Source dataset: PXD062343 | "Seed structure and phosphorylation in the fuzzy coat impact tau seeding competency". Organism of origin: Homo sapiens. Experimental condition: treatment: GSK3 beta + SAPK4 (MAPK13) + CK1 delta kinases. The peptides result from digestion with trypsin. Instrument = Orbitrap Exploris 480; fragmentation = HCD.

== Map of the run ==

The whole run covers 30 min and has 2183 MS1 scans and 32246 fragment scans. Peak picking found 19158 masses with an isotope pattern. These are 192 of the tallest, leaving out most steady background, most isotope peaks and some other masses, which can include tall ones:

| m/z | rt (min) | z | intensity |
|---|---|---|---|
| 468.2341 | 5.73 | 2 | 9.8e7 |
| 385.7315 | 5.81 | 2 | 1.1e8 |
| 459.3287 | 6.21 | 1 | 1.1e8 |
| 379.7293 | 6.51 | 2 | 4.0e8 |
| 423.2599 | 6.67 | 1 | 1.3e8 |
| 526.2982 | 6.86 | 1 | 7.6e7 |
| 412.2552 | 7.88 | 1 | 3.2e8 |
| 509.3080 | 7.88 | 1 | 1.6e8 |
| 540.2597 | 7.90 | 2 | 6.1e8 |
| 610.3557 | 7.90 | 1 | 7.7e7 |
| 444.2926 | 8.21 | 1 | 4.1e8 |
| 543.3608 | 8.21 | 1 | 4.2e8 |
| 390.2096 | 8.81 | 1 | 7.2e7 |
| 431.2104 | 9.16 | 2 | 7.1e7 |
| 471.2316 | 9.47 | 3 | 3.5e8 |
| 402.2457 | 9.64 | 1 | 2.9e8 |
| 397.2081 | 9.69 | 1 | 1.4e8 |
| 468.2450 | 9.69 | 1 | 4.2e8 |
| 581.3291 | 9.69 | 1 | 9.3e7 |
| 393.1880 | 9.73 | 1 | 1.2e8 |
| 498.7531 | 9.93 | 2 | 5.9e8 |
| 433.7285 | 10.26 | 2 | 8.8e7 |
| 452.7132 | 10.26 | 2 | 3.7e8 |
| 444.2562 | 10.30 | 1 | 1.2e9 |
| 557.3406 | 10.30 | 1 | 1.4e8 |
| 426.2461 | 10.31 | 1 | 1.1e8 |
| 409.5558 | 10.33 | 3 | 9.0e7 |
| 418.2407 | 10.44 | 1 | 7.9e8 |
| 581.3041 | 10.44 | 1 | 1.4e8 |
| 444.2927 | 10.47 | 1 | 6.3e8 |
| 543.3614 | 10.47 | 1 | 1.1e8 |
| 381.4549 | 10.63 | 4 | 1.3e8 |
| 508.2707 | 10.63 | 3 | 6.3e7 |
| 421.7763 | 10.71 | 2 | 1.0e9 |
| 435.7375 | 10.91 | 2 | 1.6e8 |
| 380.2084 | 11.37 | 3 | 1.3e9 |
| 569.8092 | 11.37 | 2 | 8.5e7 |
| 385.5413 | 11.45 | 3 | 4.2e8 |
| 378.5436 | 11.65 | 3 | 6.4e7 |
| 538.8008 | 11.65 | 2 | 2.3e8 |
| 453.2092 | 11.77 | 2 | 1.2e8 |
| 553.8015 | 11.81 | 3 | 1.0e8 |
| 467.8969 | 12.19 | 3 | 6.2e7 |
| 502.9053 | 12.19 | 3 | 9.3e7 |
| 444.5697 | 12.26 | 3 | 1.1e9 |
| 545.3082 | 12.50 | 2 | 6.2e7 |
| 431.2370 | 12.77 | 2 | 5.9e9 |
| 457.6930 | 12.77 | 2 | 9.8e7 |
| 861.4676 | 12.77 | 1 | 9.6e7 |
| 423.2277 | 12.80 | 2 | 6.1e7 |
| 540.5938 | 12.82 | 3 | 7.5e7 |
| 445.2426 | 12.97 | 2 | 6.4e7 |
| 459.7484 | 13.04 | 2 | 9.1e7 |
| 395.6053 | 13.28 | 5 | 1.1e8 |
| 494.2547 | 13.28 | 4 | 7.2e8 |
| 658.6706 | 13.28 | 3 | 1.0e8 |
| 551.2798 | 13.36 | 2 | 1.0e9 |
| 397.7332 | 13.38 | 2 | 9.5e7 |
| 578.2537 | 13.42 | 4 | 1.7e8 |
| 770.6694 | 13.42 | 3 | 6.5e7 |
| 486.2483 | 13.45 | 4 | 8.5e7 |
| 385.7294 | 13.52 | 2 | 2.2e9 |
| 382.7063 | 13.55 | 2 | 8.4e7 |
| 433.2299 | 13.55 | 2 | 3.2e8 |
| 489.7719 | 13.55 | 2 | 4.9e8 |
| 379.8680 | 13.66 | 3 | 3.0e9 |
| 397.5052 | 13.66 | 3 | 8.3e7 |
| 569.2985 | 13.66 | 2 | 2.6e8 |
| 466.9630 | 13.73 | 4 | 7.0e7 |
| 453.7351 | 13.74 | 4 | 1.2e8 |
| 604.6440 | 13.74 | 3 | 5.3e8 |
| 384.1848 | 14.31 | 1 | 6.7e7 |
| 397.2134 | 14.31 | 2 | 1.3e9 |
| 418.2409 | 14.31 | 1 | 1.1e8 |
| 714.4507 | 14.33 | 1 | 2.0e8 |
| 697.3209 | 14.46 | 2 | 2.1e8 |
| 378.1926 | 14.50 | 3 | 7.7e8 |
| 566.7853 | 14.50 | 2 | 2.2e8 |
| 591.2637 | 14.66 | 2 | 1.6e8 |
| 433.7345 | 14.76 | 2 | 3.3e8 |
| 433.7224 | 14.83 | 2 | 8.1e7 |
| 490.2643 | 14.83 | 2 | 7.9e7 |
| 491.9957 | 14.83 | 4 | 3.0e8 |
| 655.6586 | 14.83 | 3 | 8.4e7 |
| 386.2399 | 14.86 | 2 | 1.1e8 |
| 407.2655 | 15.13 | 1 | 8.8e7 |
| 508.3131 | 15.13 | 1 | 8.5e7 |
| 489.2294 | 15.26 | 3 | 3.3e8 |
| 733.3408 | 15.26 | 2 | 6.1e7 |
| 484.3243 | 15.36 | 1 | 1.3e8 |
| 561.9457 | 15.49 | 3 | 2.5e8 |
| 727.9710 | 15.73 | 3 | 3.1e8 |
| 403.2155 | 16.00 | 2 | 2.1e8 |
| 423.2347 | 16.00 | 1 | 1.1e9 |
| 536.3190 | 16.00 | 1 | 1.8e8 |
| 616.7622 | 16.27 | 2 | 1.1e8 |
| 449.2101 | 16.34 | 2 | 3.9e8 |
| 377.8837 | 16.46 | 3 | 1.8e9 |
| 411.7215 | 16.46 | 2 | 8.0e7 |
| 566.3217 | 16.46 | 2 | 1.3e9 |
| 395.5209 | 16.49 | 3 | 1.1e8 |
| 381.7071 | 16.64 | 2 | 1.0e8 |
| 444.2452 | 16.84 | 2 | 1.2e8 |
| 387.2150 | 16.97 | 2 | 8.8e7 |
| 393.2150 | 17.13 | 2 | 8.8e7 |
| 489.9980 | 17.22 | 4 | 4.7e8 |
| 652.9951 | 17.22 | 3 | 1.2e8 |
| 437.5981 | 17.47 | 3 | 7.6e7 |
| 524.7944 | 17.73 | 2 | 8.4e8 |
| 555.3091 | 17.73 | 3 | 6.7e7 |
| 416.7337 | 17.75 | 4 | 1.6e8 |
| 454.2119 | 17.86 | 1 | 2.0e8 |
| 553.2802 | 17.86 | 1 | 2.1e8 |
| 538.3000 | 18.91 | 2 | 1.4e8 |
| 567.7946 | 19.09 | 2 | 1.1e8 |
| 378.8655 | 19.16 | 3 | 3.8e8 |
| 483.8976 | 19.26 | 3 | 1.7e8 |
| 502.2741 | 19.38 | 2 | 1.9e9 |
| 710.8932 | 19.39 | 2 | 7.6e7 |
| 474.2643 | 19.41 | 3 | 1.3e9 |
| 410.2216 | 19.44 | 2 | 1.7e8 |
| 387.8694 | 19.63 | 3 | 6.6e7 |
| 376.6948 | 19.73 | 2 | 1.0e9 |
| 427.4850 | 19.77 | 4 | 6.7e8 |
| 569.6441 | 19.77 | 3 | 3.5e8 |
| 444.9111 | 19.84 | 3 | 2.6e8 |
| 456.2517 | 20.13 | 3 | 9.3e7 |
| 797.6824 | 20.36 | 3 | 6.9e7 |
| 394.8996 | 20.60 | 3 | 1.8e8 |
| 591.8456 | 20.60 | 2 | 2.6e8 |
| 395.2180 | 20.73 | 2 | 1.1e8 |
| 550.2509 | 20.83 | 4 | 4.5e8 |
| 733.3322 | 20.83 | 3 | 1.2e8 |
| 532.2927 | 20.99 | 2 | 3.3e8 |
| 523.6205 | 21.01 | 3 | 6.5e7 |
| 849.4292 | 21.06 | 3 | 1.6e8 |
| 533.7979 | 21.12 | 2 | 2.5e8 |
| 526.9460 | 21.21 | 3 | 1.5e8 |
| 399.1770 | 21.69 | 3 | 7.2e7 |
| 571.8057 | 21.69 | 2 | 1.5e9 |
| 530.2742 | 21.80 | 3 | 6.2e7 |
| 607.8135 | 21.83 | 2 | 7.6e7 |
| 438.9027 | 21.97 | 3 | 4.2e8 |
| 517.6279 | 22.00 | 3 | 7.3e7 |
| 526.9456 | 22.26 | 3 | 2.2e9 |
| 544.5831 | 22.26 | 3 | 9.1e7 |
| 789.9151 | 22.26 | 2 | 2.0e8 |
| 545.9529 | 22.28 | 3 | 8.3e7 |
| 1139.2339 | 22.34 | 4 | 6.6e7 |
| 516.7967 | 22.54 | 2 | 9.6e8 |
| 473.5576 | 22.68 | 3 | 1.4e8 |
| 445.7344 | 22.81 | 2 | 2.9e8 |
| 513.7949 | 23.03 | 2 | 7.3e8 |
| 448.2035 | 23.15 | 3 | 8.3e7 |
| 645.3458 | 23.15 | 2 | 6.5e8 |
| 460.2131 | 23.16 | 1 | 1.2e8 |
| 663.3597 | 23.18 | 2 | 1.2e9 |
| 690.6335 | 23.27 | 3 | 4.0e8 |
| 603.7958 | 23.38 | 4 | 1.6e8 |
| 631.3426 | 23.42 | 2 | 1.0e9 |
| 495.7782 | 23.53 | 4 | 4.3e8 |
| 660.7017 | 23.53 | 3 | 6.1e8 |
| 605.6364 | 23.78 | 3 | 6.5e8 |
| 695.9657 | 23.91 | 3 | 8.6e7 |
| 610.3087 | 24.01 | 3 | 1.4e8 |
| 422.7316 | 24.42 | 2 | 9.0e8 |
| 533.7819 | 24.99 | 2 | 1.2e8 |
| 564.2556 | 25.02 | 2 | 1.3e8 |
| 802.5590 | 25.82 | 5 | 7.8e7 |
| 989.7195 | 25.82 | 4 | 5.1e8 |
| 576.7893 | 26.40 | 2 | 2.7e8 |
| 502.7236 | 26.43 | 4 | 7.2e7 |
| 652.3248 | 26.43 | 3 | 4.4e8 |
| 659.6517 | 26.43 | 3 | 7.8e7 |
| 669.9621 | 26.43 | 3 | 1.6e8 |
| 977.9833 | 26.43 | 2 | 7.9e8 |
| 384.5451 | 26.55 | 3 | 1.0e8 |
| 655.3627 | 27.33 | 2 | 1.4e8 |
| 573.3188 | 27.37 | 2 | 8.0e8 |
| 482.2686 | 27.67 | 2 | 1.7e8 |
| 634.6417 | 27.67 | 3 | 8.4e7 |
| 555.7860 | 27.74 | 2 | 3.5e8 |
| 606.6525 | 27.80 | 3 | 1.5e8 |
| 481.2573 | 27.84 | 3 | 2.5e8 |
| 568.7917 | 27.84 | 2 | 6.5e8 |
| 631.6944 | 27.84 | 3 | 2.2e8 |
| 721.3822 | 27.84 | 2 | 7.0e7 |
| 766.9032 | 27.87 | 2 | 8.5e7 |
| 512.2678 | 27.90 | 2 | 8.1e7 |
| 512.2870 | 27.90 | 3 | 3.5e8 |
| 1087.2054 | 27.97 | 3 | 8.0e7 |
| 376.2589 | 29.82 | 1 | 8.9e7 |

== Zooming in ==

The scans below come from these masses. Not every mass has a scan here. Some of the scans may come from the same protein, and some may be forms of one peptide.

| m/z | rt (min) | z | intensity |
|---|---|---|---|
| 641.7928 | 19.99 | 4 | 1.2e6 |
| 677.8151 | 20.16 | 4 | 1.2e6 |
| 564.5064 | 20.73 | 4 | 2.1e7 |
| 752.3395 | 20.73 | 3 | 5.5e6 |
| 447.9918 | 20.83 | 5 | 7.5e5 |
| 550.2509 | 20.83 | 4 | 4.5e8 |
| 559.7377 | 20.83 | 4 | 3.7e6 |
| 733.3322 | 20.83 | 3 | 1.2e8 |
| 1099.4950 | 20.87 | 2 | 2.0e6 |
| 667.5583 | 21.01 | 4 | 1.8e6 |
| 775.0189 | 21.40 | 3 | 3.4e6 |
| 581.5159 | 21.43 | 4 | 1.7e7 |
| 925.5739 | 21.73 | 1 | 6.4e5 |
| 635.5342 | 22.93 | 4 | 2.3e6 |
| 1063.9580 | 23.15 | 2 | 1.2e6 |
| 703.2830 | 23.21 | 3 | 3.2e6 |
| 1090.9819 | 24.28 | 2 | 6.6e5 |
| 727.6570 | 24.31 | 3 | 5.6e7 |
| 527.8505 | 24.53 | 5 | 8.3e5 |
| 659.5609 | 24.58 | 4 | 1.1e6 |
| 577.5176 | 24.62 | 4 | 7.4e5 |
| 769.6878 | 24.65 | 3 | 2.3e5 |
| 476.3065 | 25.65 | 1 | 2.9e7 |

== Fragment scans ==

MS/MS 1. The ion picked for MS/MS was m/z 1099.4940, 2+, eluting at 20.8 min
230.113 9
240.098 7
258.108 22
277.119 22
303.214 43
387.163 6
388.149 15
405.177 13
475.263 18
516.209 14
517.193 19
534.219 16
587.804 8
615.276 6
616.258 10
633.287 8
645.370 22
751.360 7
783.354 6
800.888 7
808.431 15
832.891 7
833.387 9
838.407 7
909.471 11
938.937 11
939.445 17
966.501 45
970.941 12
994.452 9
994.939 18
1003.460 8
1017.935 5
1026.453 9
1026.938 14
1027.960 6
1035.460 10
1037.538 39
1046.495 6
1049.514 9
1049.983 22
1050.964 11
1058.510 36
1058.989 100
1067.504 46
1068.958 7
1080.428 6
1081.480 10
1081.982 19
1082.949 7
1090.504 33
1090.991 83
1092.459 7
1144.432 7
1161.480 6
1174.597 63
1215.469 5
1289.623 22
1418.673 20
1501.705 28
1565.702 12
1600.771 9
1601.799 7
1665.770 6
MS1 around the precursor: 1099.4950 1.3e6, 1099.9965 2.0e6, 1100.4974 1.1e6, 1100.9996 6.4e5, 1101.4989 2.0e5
Fragment matches: 303.21 y2, 475.26 y4, 645.37 y6, 808.43 y7, 909.47 y8, 966.50 y9, 1037.54 y10, 1174.60 y11, 587.80 y11++, 1289.62 y12, 1418.67 y13, 1565.70 y14, 783.35 y14++, 832.89 y15++, 970.94 y17++, 1035.46 y18++, 258.11 b2, 405.18 b3, 534.22 b4, 633.29 b5, 1501.71 y14-CH4SO, 751.36 y14-CH4SO++, 1600.77 y15-CH4SO, 800.89 y15-CH4SO++, 1003.46 y18-CH4SO++, 240.10 b2-H2O, 387.16 b3-H2O, 388.15 b3-NH3, 516.21 b4-H2O, 517.19 b4-NH3, 615.28 b5-H2O, 616.26 b5-NH3, 1144.43 b9-NH3, 1215.47 b10-NH3, 1017.94 b18-NH3++, 230.11 a2, 1090.99 p-NH3++, 277.12 int EF, 833.39 y15++ isotope
Matches:
* QEFEVM[Oxidation]EDHAGTYGLGDRK 0.99
From: Microtubule-associated protein tau (MAPT, P10636)

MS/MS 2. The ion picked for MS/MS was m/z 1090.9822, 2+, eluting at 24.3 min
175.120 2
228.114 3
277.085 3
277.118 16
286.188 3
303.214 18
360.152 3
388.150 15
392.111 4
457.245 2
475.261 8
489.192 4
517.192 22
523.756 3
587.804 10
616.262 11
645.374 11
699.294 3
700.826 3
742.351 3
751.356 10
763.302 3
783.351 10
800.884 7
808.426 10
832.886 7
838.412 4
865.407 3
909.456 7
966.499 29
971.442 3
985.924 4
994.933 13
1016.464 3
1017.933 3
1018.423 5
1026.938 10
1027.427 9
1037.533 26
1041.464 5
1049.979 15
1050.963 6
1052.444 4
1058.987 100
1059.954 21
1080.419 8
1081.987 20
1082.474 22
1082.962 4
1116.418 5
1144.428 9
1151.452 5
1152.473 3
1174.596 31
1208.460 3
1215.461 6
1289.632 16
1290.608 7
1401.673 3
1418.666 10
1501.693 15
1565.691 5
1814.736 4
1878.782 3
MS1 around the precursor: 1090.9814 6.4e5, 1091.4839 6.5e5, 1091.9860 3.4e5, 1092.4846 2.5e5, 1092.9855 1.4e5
Against scan 1, this peptide measures about 17.02 Da lighter. Shared peaks include that scan's y10, y11, y11++, y12, y13, y14, y14++ and y15++. Moved by the same mass: that scan's b3 to 388.15, b4 to 517.19, b5 to 616.26.
Fragment matches: 303.21 y2, 475.26 y4, 645.37 y6, 808.43 y7, 966.50 y9, 1037.53 y10, 1174.60 y11, 587.80 y11++, 1289.63 y12, 1418.67 y13, 1565.69 y14, 783.35 y14++, 832.89 y15++, 388.15 b3, 517.19 b4, 616.26 b5, 763.30 b6, 1144.43 b9, 1215.46 b10, 1017.93 b18++, 286.19 y2-NH3, 457.25 y4-H2O, 700.83 y13-H2O++, 751.36 y14-CH4SO++, 800.88 y15-CH4SO++, 1026.94 y18-NH3++, 699.29 b6-CH4SO, 360.15 a3, 1058.99 p-CH4SO++, 1081.99 p-H2O++, 1082.47 p-NH3++, 277.09 int M[Oxidation]E, 277.12 int EF, 392.11 int M[Oxidation]ED
Matches:
* [Gln->pyro-Glu]-QEFEVM[Oxidation]EDHAGTYGLGDRK 0.99
From: Microtubule-associated protein tau (MAPT, P10636)

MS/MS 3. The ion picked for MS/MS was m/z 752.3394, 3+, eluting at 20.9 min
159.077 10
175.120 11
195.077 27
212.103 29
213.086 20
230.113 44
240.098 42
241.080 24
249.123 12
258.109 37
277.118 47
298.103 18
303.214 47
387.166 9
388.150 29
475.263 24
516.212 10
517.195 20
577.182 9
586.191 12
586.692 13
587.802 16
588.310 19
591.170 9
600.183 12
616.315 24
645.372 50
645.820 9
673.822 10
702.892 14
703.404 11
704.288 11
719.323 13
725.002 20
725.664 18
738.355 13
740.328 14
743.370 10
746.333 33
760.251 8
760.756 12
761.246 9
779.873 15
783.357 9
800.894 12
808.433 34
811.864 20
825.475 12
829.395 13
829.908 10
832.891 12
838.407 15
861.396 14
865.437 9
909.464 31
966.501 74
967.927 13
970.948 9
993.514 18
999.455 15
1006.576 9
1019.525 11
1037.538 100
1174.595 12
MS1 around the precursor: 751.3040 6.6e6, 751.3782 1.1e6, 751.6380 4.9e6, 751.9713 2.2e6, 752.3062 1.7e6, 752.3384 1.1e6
Against scan 1, the neutral mass is about 57.02 Da heavier. Recurring here: scan 1's y2, y4, y6, y7, y9, y10, y11 and y11++. Shifted by that mass, divided by the ion's charge: scan 1's y14++ to 811.86, y15++ to 861.40, y17++ to 999.46.
Fragment matches: 303.21 y2, 475.26 y4, 645.37 y6, 808.43 y7, 966.50 y9, 1037.54 y10, 1174.60 y11, 587.80 y11++, 673.82 y12++, 738.36 y13++, 811.86 y14++, 861.40 y15++, 999.46 y17++, 258.11 b2, 1019.53 y10-H2O, 829.40 y15-CH4SO++, 240.10 b2-H2O, 241.08 b2-NH3, 387.17 b3-H2O, 388.15 b3-NH3, 516.21 b4-H2O, 517.20 b4-NH3, 230.11 a2, 746.33 p-H2O+++, 159.08 int GT, 249.12 int EF-CO, 277.12 int EF, 586.19 int M[Oxidation]ED[Carbamidomethyl]H
Matches:
* QEFEVM[Oxidation]ED[Carbamidomethyl]HAGTYGLGDRK 0.65
* QEFEVM[Oxidation]E[Carbamidomethyl]DHAGTYGLGDRK 0.05
From: Microtubule-associated protein tau (MAPT, P10636), if the peptide is right

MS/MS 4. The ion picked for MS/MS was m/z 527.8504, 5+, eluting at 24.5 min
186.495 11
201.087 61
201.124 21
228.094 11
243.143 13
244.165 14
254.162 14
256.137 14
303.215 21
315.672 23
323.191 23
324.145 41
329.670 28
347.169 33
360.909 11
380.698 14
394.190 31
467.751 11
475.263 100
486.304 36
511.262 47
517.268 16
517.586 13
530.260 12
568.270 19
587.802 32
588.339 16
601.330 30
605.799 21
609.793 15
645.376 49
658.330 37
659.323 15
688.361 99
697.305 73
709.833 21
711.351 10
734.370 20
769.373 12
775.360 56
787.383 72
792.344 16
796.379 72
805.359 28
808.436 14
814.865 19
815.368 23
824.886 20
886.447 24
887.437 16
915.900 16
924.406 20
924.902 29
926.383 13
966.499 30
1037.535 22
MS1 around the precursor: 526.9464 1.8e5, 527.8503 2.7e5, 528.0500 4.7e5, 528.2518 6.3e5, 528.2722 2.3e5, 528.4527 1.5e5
Compared with scan 1, this peptide measures about 437.24 Da heavier. The peaks in common include that scan's y2, y4, y6, y7, y9, y10 and y11++.
Fragment matches: 303.22 y2, 475.26 y4, 588.34 y5, 645.38 y6, 323.19 y6++, 808.44 y7, 966.50 y9, 1037.54 y10, 587.80 y11++, 709.83 y13++, 775.36 y14++, 824.89 y15++, 201.09 b2, 711.35 b6, 347.17 b6-H2O++, 511.26 int EPRQ, 658.33 int PRQEF
Matches:
* AEPRQEFEVMEDHAGTYGLGDRK 0.99
From: Microtubule-associated protein tau (MAPT, P10636)

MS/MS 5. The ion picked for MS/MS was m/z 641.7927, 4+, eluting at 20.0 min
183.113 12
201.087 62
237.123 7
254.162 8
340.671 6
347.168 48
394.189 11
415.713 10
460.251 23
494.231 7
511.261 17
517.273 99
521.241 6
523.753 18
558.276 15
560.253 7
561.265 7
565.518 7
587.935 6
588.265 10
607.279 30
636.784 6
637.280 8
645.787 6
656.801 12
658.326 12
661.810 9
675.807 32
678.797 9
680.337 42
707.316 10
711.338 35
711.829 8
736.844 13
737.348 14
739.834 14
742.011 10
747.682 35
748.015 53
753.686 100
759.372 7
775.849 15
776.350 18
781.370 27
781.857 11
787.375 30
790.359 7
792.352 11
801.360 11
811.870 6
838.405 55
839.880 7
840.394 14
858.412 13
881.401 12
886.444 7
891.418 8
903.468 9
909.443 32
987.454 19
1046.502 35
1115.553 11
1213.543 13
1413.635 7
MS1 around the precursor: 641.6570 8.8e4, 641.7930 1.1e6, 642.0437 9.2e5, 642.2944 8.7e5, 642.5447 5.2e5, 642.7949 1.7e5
Against scan 4, the neutral mass is about 71.07 Da lighter. Shared peaks include that scan's b2 and b6. Shifted by that mass: scan 4's y5 to 517.27.
Fragment matches: 347.17 y3, 460.25 y4, 517.27 y5, 680.34 y6, 340.67 y6++, 838.41 y8, 909.44 y9, 1046.50 y10, 523.75 y10++, 645.79 y12++, 201.09 b2, 711.34 b6, 858.41 b7, 987.45 b8, 494.23 b8++, 636.78 y12-H2O++, 840.39 b7-H2O, 254.16 int PR, 511.26 int EPRQ, 658.33 int PRQEF, 787.38 int PRQEFE, 637.28 y12-H2O++ isotope
Matches:
* AEPRQEFEVM[Carbamidomethyl]EDHAGTYGLGDR 0.50
* AEPRQEFEVMED[Carbamidomethyl]HAGTYGLGDR 0.15
* AEPRQEFEVME[Carbamidomethyl]DHAGTYGLGDR 0.10
From: Microtubule-associated protein tau (MAPT, P10636), if the peptide is right

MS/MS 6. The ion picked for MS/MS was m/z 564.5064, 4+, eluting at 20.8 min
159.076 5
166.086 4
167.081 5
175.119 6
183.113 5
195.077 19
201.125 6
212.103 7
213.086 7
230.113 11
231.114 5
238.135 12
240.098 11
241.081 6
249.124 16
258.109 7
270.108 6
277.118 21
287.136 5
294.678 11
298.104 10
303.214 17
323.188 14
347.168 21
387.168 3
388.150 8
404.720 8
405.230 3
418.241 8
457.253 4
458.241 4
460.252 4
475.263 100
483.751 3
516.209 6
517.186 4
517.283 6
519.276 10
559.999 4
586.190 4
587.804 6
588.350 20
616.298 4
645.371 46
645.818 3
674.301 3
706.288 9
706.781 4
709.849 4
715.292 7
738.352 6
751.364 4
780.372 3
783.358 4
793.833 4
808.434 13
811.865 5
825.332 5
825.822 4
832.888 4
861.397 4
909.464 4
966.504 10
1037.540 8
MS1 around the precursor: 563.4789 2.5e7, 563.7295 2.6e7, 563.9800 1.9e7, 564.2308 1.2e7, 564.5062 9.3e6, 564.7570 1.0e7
Fragment matches: 303.21 y2, 418.24 y3, 475.26 y4, 238.14 y4++, 588.35 y5, 294.68 y5++, 645.37 y6, 323.19 y6++, 808.43 y7, 404.72 y7++, 966.50 y9, 483.75 y9++, 1037.54 y10, 519.28 y10++, 587.80 y11++, 738.35 y13++, 811.87 y14++, 861.40 y15++, 258.11 b2, 457.25 y4-H2O, 458.24 y4-NH3, 240.10 b2-H2O, 241.08 b2-NH3, 387.17 b3-H2O, 388.15 b3-NH3, 516.21 b4-H2O, 715.29 b12-H2O++, 825.33 b14-H2O++, 825.82 b14-NH3++, 230.11 a2, 560.00 p-H2O++++, 159.08 int GT, 249.12 int EF-CO, 277.12 int EF, 586.19 int M[Oxidation]ED[Carbamidomethyl]H
Matches:
* QEFEVM[Oxidation]ED[Carbamidomethyl]HAGTYGLGDRK 0.40
* QEFEVM[Oxidation]E[Carbamidomethyl]DHAGTYGLGDRK 0.30
From: Microtubule-associated protein tau (MAPT, P10636), if the peptide is right

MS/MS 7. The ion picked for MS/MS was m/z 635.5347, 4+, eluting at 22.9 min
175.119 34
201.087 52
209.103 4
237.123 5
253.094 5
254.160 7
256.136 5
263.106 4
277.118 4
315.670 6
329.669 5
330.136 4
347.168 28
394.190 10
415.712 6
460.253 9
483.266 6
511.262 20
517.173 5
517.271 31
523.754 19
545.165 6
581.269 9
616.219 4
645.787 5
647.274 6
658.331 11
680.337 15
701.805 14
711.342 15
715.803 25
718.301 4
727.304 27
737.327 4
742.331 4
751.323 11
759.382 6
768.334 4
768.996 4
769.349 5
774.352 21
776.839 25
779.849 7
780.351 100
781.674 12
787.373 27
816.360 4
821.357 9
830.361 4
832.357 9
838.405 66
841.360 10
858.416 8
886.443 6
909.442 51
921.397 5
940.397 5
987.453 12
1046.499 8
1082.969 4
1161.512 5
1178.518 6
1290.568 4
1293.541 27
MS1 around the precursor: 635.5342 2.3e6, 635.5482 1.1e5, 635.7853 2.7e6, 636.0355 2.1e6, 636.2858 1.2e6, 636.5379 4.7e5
Compared with scan 4, this peptide measures about 96.11 Da lighter. The peaks in common include that scan's b2 and b6. Shifted by that mass, divided by the ion's charge: that scan's y14++ to 727.30 (y13++ here), y15++ to 776.84 (y14++ here).
Fragment matches: 175.12 y1, 347.17 y3, 460.25 y4, 517.27 y5, 680.34 y6, 838.41 y8, 909.44 y9, 1046.50 y10, 523.75 y10++, 581.27 y11++, 1290.57 y12, 645.79 y12++, 727.30 y13++, 776.84 y14++, 841.36 y15++, 780.35 y20+++, 201.09 b2, 711.34 b6, 858.42 b7, 987.45 b8, 718.30 y13-H2O++, 832.36 y15-H2O++, 921.40 b16-H2O++, 209.10 int HA, 253.09 int DH, 254.16 int PR, 263.11 int VM[Dioxidation], 277.12 int EF, 511.26 int EPRQ, 545.17 int M[Dioxidation]EDH, 658.33 int PRQEF, 787.37 int PRQEFE
Matches:
* AEPRQEFEVM[Dioxidation]EDHAGTYGLGDR 0.90
From: Microtubule-associated protein tau (MAPT, P10636)

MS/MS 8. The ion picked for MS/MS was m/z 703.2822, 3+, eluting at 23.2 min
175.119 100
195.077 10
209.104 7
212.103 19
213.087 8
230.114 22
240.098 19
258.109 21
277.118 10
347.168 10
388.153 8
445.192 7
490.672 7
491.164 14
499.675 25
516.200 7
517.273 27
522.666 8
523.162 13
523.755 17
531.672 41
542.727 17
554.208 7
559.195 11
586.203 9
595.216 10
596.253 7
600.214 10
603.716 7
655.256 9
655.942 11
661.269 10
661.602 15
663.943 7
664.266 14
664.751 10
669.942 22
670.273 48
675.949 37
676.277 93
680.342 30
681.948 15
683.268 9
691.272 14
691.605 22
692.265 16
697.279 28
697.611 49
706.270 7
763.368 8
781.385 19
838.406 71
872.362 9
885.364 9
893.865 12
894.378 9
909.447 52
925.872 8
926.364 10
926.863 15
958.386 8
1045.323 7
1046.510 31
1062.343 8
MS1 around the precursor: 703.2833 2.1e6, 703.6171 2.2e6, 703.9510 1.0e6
Compared with scan 7, the neutral mass is about 431.28 Da lighter. Recurring here: that scan's y1, y3, y5, y6, y8, y9, y10 and y10++.
Fragment matches: 175.12 y1, 347.17 y3, 517.27 y5, 680.34 y6, 781.39 y7, 838.41 y8, 909.45 y9, 1046.51 y10, 523.76 y10++, 925.87 y16++, 258.11 b2, 1062.34 b8, 763.37 y7-H2O, 240.10 b2-H2O, 388.15 b3-NH3, 1045.32 b8-NH3, 230.11 a2, 681.95 p-CH4SO+++, 697.28 p-H2O+++, 697.61 p-NH3+++, 209.10 int HA, 277.12 int EF
Matches:
* QEFEVM[Oxidation]EDHAGTYGLGDR and a calcium ion in place of two protons (+37.947 Da), position not fixed by the fragments 0.90
From: Microtubule-associated protein tau (MAPT, P10636)

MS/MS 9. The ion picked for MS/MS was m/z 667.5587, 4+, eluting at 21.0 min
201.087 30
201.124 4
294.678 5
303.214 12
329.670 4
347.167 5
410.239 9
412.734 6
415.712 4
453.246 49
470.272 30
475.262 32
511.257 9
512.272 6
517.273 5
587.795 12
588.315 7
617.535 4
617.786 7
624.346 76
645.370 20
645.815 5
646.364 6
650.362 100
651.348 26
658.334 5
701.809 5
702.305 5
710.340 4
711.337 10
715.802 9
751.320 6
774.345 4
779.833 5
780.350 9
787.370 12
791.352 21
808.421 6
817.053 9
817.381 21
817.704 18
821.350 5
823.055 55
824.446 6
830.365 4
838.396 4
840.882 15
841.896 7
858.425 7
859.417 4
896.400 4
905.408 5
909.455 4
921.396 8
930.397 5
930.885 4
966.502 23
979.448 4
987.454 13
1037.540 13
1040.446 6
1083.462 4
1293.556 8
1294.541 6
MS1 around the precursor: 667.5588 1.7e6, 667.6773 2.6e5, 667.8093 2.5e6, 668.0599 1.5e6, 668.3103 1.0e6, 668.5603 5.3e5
Against scan 4, this peptide measures about 31.99 Da heavier. The peaks in common include that scan's b6, y2, y4, y6, y7, y9, y10 and y11++. Moved by the same mass, divided by the ion's charge: that scan's y14++ to 791.35, y15++ to 840.88.
Fragment matches: 303.21 y2, 475.26 y4, 294.68 y5++, 645.37 y6, 808.42 y7, 966.50 y9, 1037.54 y10, 587.80 y11++, 791.35 y14++, 840.88 y15++, 905.41 y16++, 823.06 y21+++, 617.54 y21++++, 201.09 b2, 711.34 b6, 987.45 b8, 930.40 b16++, 1040.45 b18++, 896.40 y16-H2O++, 347.17 b6-H2O++, 921.40 b16-H2O++, 658.33 int PRQEF, 787.37 int PRQEFE, 617.79 y21++++ isotope
Matches:
* AEPRQEFEVM[Dioxidation]EDHAGTYGLGDRK 0.85
From: Microtubule-associated protein tau (MAPT, P10636)

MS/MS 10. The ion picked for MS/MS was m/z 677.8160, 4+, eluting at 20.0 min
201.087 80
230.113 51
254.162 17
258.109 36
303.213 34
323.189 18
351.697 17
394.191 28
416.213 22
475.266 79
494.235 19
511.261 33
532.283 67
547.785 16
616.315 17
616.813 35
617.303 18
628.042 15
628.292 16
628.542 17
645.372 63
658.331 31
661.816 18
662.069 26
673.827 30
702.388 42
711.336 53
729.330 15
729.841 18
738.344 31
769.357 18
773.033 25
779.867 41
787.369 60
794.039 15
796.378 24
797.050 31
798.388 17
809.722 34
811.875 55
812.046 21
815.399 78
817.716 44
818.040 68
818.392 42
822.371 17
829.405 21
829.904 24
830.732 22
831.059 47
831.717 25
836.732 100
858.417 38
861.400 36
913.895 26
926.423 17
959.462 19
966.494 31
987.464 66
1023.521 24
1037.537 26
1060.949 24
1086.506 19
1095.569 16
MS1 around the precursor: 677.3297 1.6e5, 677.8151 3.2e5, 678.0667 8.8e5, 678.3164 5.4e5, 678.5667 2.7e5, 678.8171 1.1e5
Compared with scan 4, this peptide measures about 73.02 Da heavier. Shared peaks include scan 4's b2, b6 and y2. Shifted by that mass, divided by the ion's charge: that scan's y14++ to 811.88, y15++ to 861.40.
Fragment matches: 303.21 y2, 475.27 y3, 532.28 y4, 645.37 y5, 323.19 y5++, 702.39 y6, 351.70 y6++, 966.49 y8, 1023.52 y9, 547.79 y10++, 616.32 y11++, 673.83 y12++, 738.34 y13++, 811.88 y14++, 861.40 y15++, 836.73 y21+++, 201.09 b2, 711.34 b6, 858.42 b7, 987.46 b8, 494.24 b8++, 1086.51 b9, 729.33 y13-H2O++, 729.84 y13-NH3++, 779.87 y14-CH4SO++, 829.41 y15-CH4SO++, 913.90 b16-NH3++, 959.46 a8, 661.82 p-CH4SO++++, 230.11 int AGT, 254.16 int PR, 258.11 int QE, 511.26 int EPRQ, 658.33 int PRQEF, 787.37 int PRQEFE, 662.07 p-CH4SO++++ isotope, 829.90 y15-CH4SO++ isotope
Matches:
* AEPRQEFEVM[Oxidation]EDHAGTYGLGD[Carbamidomethyl]RK 0.80
From: Microtubule-associated protein tau (MAPT, P10636), if the peptide is right

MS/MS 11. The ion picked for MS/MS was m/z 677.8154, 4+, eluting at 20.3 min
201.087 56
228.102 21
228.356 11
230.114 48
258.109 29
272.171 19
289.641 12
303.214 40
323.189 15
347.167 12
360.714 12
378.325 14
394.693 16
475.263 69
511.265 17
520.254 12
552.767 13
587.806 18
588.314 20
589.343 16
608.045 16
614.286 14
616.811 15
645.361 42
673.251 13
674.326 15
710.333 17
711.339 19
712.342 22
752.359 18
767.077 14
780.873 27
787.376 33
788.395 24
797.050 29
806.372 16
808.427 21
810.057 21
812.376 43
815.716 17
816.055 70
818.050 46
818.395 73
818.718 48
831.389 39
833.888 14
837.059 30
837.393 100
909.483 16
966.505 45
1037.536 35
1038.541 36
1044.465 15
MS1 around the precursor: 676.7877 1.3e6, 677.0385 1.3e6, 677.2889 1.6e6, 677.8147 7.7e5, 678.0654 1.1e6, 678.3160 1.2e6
Compared with scan 4, the neutral mass is about 73.02 Da heavier. Recurring here: scan 4's y2, y4, y6, y6++, y7, y9, y10 and y11++.
Fragment matches: 303.21 y2, 475.26 y4, 645.36 y6, 323.19 y6++, 808.43 y7, 909.48 y8, 966.51 y9, 1037.54 y10, 587.81 y11++, 258.11 b2, 511.27 b4, 1044.47 b8, 230.11 a2, 787.38 int PRQEFE, 1038.54 y10 isotope
Matches:
* [Carbamidomethyl]-AEPRQEFEVM[Oxidation]EDHAGTYGLGDRK 0.50
* AEPRQEFE[Carbamidomethyl]VM[Oxidation]EDHAGTYGLGDRK 0.10
* AE[Carbamidomethyl]PRQEFEVM[Oxidation]EDHAGTYGLGDRK 0.05
From: Microtubule-associated protein tau (MAPT, P10636), if the peptide is right

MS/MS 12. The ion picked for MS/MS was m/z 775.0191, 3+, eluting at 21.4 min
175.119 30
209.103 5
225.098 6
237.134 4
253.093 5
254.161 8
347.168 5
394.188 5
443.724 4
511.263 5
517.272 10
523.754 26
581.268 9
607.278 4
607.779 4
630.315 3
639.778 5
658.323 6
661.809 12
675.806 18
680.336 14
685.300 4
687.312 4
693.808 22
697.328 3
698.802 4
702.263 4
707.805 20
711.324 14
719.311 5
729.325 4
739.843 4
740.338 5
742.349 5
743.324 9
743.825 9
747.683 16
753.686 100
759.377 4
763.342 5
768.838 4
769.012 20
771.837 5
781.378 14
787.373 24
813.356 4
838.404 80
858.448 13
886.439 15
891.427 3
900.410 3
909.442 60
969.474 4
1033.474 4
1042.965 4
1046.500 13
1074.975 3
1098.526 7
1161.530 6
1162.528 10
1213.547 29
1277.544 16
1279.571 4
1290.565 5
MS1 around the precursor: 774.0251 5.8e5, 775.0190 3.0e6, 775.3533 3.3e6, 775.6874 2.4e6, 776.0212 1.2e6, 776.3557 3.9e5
Relative to scan 8, this peptide measures about 215.21 Da heavier. The peaks in common include that scan's y3, y5, y6, y7, y8, y9, y10 and y10++. Shifted by that mass: scan 8's b8 to 1277.54 (b10 here).
Fragment matches: 175.12 y1, 347.17 y3, 517.27 y5, 680.34 y6, 781.38 y7, 838.40 y8, 909.44 y9, 1046.50 y10, 523.75 y10++, 1161.53 y11, 581.27 y11++, 1290.57 y12, 719.31 y13++, 768.84 y14++, 254.16 b2, 511.26 b4, 658.32 b5, 787.37 b6, 394.19 b6++, 886.44 b7, 443.72 b7++, 1033.47 b8, 1162.53 b9, 1277.54 b10, 707.81 b11++, 743.32 b12++, 771.84 b13++, 1074.98 b19++, 891.43 y9-H2O, 687.31 y13-CH4SO++, 237.13 b2-NH3, 969.47 b8-CH4SO, 1098.53 b9-CH4SO, 1213.55 b10-CH4SO, 698.80 b11-H2O++, 813.36 b14-H2O++, 759.38 a6, 858.45 a7, 753.69 p-CH4SO+++, 769.01 p-H2O+++, 209.10 int HA, 225.10 int DH-CO, 253.09 int DH, 743.83 b12++ isotope
Matches:
* PRQEFEVM[Oxidation]EDHAGTYGLGDR 0.99
From: Microtubule-associated protein tau (MAPT, P10636)

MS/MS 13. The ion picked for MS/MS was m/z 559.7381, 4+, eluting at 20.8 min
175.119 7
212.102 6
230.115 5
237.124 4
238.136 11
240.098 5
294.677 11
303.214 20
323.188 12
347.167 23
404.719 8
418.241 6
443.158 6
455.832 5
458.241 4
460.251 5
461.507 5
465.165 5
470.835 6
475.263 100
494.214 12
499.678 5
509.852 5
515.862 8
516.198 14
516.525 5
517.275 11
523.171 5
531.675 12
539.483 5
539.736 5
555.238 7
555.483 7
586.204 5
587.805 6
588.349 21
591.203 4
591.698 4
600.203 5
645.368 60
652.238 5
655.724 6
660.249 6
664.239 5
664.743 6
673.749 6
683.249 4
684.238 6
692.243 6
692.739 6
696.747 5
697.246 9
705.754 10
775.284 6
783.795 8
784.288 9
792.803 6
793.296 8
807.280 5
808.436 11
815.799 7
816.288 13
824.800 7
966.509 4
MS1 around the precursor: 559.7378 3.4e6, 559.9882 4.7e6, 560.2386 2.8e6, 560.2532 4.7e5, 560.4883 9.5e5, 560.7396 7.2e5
Relative to scan 1, this peptide measures about 37.95 Da heavier. The peaks in common include scan 1's y2, y4, y6, y7, y9 and y11++.
Fragment matches: 303.21 y2, 418.24 y3, 475.26 y4, 238.14 y4++, 588.35 y5, 294.68 y5++, 645.37 y6, 323.19 y6++, 808.44 y7, 404.72 y7++, 966.51 y9, 587.81 y11++, 600.20 b9++, 664.24 b11++, 824.80 b14++, 458.24 y4-NH3, 240.10 b2-H2O, 591.20 b9-H2O++, 655.72 b11-NH3++, 705.75 b12-H2O++, 815.80 b14-H2O++, 816.29 b14-NH3++, 230.12 a2, 555.24 p-H2O++++, 555.48 p-NH3++++, 664.74 b11++ isotope
Matches:
* QEFEVM[Oxidation]EDHAGTYGLGDRK with a calcium ion in place of two protons (+37.947 Da); the site is not settled 0.90
From: Microtubule-associated protein tau (MAPT, P10636)

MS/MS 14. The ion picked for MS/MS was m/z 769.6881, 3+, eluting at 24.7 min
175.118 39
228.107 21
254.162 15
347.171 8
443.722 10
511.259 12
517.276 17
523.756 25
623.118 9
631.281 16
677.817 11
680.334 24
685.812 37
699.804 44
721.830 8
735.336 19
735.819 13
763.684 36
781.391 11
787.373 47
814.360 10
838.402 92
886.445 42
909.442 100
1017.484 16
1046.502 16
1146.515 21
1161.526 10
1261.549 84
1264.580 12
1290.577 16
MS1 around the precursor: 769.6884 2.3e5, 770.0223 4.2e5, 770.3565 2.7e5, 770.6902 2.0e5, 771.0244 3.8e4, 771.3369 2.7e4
Relative to scan 12, this peptide measures about 15.99 Da lighter. The peaks in common include that scan's y6, y7, y8, y9, y10, y10++, y11 and y12. Shifted by that mass, divided by the ion's charge: scan 12's b8 to 1017.48, b9 to 1146.52, b10 to 1261.55, b11++ to 699.80, b12++ to 735.34.
Fragment matches: 175.12 y1, 347.17 y3, 517.28 y5, 680.33 y6, 781.39 y7, 838.40 y8, 909.44 y9, 1046.50 y10, 523.76 y10++, 1161.53 y11, 1290.58 y12, 254.16 b2, 511.26 b4, 787.37 b6, 886.45 b7, 443.72 b7++, 1017.48 b8, 1146.52 b9, 1261.55 b10, 631.28 b10++, 699.80 b11++, 735.34 b12++, 814.36 b14++, 763.68 p-H2O+++
Matches:
* PRQEFEVMEDHAGTYGLGDR 0.99
From: Microtubule-associated protein tau (MAPT, P10636)

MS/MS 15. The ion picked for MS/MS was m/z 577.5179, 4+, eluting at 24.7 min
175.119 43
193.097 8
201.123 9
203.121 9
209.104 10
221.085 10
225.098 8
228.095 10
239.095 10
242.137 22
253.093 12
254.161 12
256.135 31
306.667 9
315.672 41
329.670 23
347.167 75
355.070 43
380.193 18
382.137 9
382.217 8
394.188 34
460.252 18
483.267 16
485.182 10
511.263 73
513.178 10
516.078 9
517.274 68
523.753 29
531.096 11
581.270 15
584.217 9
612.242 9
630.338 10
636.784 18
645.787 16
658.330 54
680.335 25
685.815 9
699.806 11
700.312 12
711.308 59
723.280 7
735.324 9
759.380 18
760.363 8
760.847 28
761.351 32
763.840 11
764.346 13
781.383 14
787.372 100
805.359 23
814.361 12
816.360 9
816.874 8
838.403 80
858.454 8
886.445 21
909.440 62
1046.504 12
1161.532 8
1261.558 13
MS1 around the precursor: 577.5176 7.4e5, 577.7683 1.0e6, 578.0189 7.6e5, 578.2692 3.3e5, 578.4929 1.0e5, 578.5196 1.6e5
Same neutral mass as scan 14, at another charge and at about the same time. Recurring here: that scan's y5, y6, y7, y8, y9, y10, y10++ and y11.
Fragment matches: 175.12 y1, 347.17 y3, 460.25 y4, 517.27 y5, 680.34 y6, 781.38 y7, 838.40 y8, 909.44 y9, 1046.50 y10, 523.75 y10++, 1161.53 y11, 581.27 y11++, 645.79 y12++, 711.31 y13++, 760.85 y14++, 254.16 b2, 382.22 b3, 511.26 b4, 256.14 b4++, 658.33 b5, 329.67 b5++, 787.37 b6, 394.19 b6++, 886.45 b7, 1261.56 b10, 699.81 b11++, 735.32 b12++, 763.84 b13++, 814.36 b14++, 764.35 y7-NH3, 636.78 y12-H2O++, 816.36 y15-H2O++, 805.36 b14-H2O++, 483.27 a4, 630.34 a5, 759.38 a6, 209.10 int HA, 225.10 int DH-CO, 253.09 int DH, 382.14 int EDH, 513.18 int MEDH, 700.31 b11++ isotope, 761.35 y14++ isotope
Matches:
* PRQEFEVMEDHAGTYGLGDR 0.99
From: Microtubule-associated protein tau (MAPT, P10636)

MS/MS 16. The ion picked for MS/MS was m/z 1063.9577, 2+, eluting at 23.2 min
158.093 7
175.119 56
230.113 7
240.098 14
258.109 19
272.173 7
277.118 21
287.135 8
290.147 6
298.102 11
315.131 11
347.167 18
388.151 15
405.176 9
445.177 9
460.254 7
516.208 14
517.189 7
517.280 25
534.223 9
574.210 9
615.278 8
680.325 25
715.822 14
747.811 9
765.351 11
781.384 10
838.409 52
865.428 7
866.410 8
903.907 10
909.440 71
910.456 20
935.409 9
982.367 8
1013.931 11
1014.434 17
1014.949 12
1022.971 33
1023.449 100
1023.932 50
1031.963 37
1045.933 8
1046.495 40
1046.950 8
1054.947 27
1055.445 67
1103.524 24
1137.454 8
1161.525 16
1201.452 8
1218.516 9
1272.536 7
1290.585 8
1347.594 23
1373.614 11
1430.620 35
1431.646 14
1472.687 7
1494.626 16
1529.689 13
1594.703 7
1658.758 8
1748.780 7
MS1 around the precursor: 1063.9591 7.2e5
Against scan 8, this peptide measures about 19.08 Da heavier. The peaks in common include that scan's y1, y3, y5, y6, y7, y8, y9 and y10. Moved by the same mass, divided by the ion's charge: that scan's y16++ to 935.41.
Fragment matches: 175.12 y1, 290.15 y2, 347.17 y3, 460.25 y4, 517.28 y5, 680.33 y6, 781.38 y7, 838.41 y8, 909.44 y9, 1046.50 y10, 1161.53 y11, 1347.59 y12, 1494.63 y13, 747.81 y13++, 935.41 y16++, 258.11 b2, 405.18 b3, 534.22 b4, 158.09 y1-NH3, 1430.62 y13-CH4SO, 715.82 y13-CH4SO++, 1529.69 y14-CH4SO, 240.10 b2-H2O, 388.15 b3-NH3, 516.21 b4-H2O, 517.19 b4-NH3, 615.28 b5-H2O, 1201.45 b9-NH3, 230.11 a2, 1031.96 p-CH4SO++, 1054.95 p-H2O++, 1055.45 p-NH3++, 277.12 int EF
Matches:
* QEFEVM[Oxidation]E[Carbamidomethyl]DHAGTYGLGDR 0.70
From: Microtubule-associated protein tau (MAPT, P10636), if the peptide is right

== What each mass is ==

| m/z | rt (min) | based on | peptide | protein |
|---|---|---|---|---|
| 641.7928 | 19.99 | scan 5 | AEPRQEFEVM[Carbamidomethyl]EDHAGTYGLGDR (uncertain) | MAPT, if the peptide is right |
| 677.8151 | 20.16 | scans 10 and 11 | AEPRQEFEVM[Oxidation]EDHAGTYGLGD[Carbamidomethyl]RK (uncertain) | MAPT, if the peptide is right |
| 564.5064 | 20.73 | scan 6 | QEFEVM[Oxidation]ED[Carbamidomethyl]HAGTYGLGDRK (only a guess) | MAPT, if the peptide is right |
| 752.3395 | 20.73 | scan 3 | QEFEVM[Oxidation]ED[Carbamidomethyl]HAGTYGLGDRK (uncertain) | MAPT, if the peptide is right |
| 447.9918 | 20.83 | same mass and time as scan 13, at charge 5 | QEFEVM[Oxidation]EDHAGTYGLGDRK + a calcium ion in place of two protons (+37.947 Da) (site open) | MAPT |
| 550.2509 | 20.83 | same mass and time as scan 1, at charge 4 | QEFEVM[Oxidation]EDHAGTYGLGDRK | MAPT |
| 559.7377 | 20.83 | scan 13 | QEFEVM[Oxidation]EDHAGTYGLGDRK + a calcium ion in place of two protons (+37.947 Da) (site open) | MAPT |
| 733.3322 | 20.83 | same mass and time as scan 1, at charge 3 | QEFEVM[Oxidation]EDHAGTYGLGDRK | MAPT |
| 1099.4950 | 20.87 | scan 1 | QEFEVM[Oxidation]EDHAGTYGLGDRK | MAPT |
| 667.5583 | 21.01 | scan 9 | AEPRQEFEVM[Dioxidation]EDHAGTYGLGDRK | MAPT |
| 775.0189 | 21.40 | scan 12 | PRQEFEVM[Oxidation]EDHAGTYGLGDR | MAPT |
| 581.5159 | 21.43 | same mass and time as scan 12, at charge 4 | PRQEFEVM[Oxidation]EDHAGTYGLGDR | MAPT |
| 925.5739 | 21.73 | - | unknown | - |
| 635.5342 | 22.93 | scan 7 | AEPRQEFEVM[Dioxidation]EDHAGTYGLGDR | MAPT |
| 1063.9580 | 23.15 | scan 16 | QEFEVM[Oxidation]E[Carbamidomethyl]DHAGTYGLGDR (uncertain) | MAPT, if the peptide is right |
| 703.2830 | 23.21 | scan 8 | QEFEVM[Oxidation]EDHAGTYGLGDR with a calcium ion in place of two protons (+37.947 Da) (unlocalised) | MAPT |
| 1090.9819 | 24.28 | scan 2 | [Gln->pyro-Glu]-QEFEVM[Oxidation]EDHAGTYGLGDRK | MAPT |
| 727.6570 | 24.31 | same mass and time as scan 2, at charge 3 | [Gln->pyro-Glu]-QEFEVM[Oxidation]EDHAGTYGLGDRK | MAPT |
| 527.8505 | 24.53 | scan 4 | AEPRQEFEVMEDHAGTYGLGDRK | MAPT |
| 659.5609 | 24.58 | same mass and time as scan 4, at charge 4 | AEPRQEFEVMEDHAGTYGLGDRK | MAPT |
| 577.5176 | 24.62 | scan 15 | PRQEFEVMEDHAGTYGLGDR | MAPT |
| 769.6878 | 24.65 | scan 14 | PRQEFEVMEDHAGTYGLGDR | MAPT |
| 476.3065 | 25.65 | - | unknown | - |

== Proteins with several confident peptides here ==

- Scans 1, 2, 4, 7, 8, 9, 12, 13, 14 and 15: 5 peptides of Microtubule-associated protein tau (MAPT, P10636). These scans cover residues 2-24 of its 758 residues. Scans 3, 5, 6, 10, 11 and 16 may belong here too.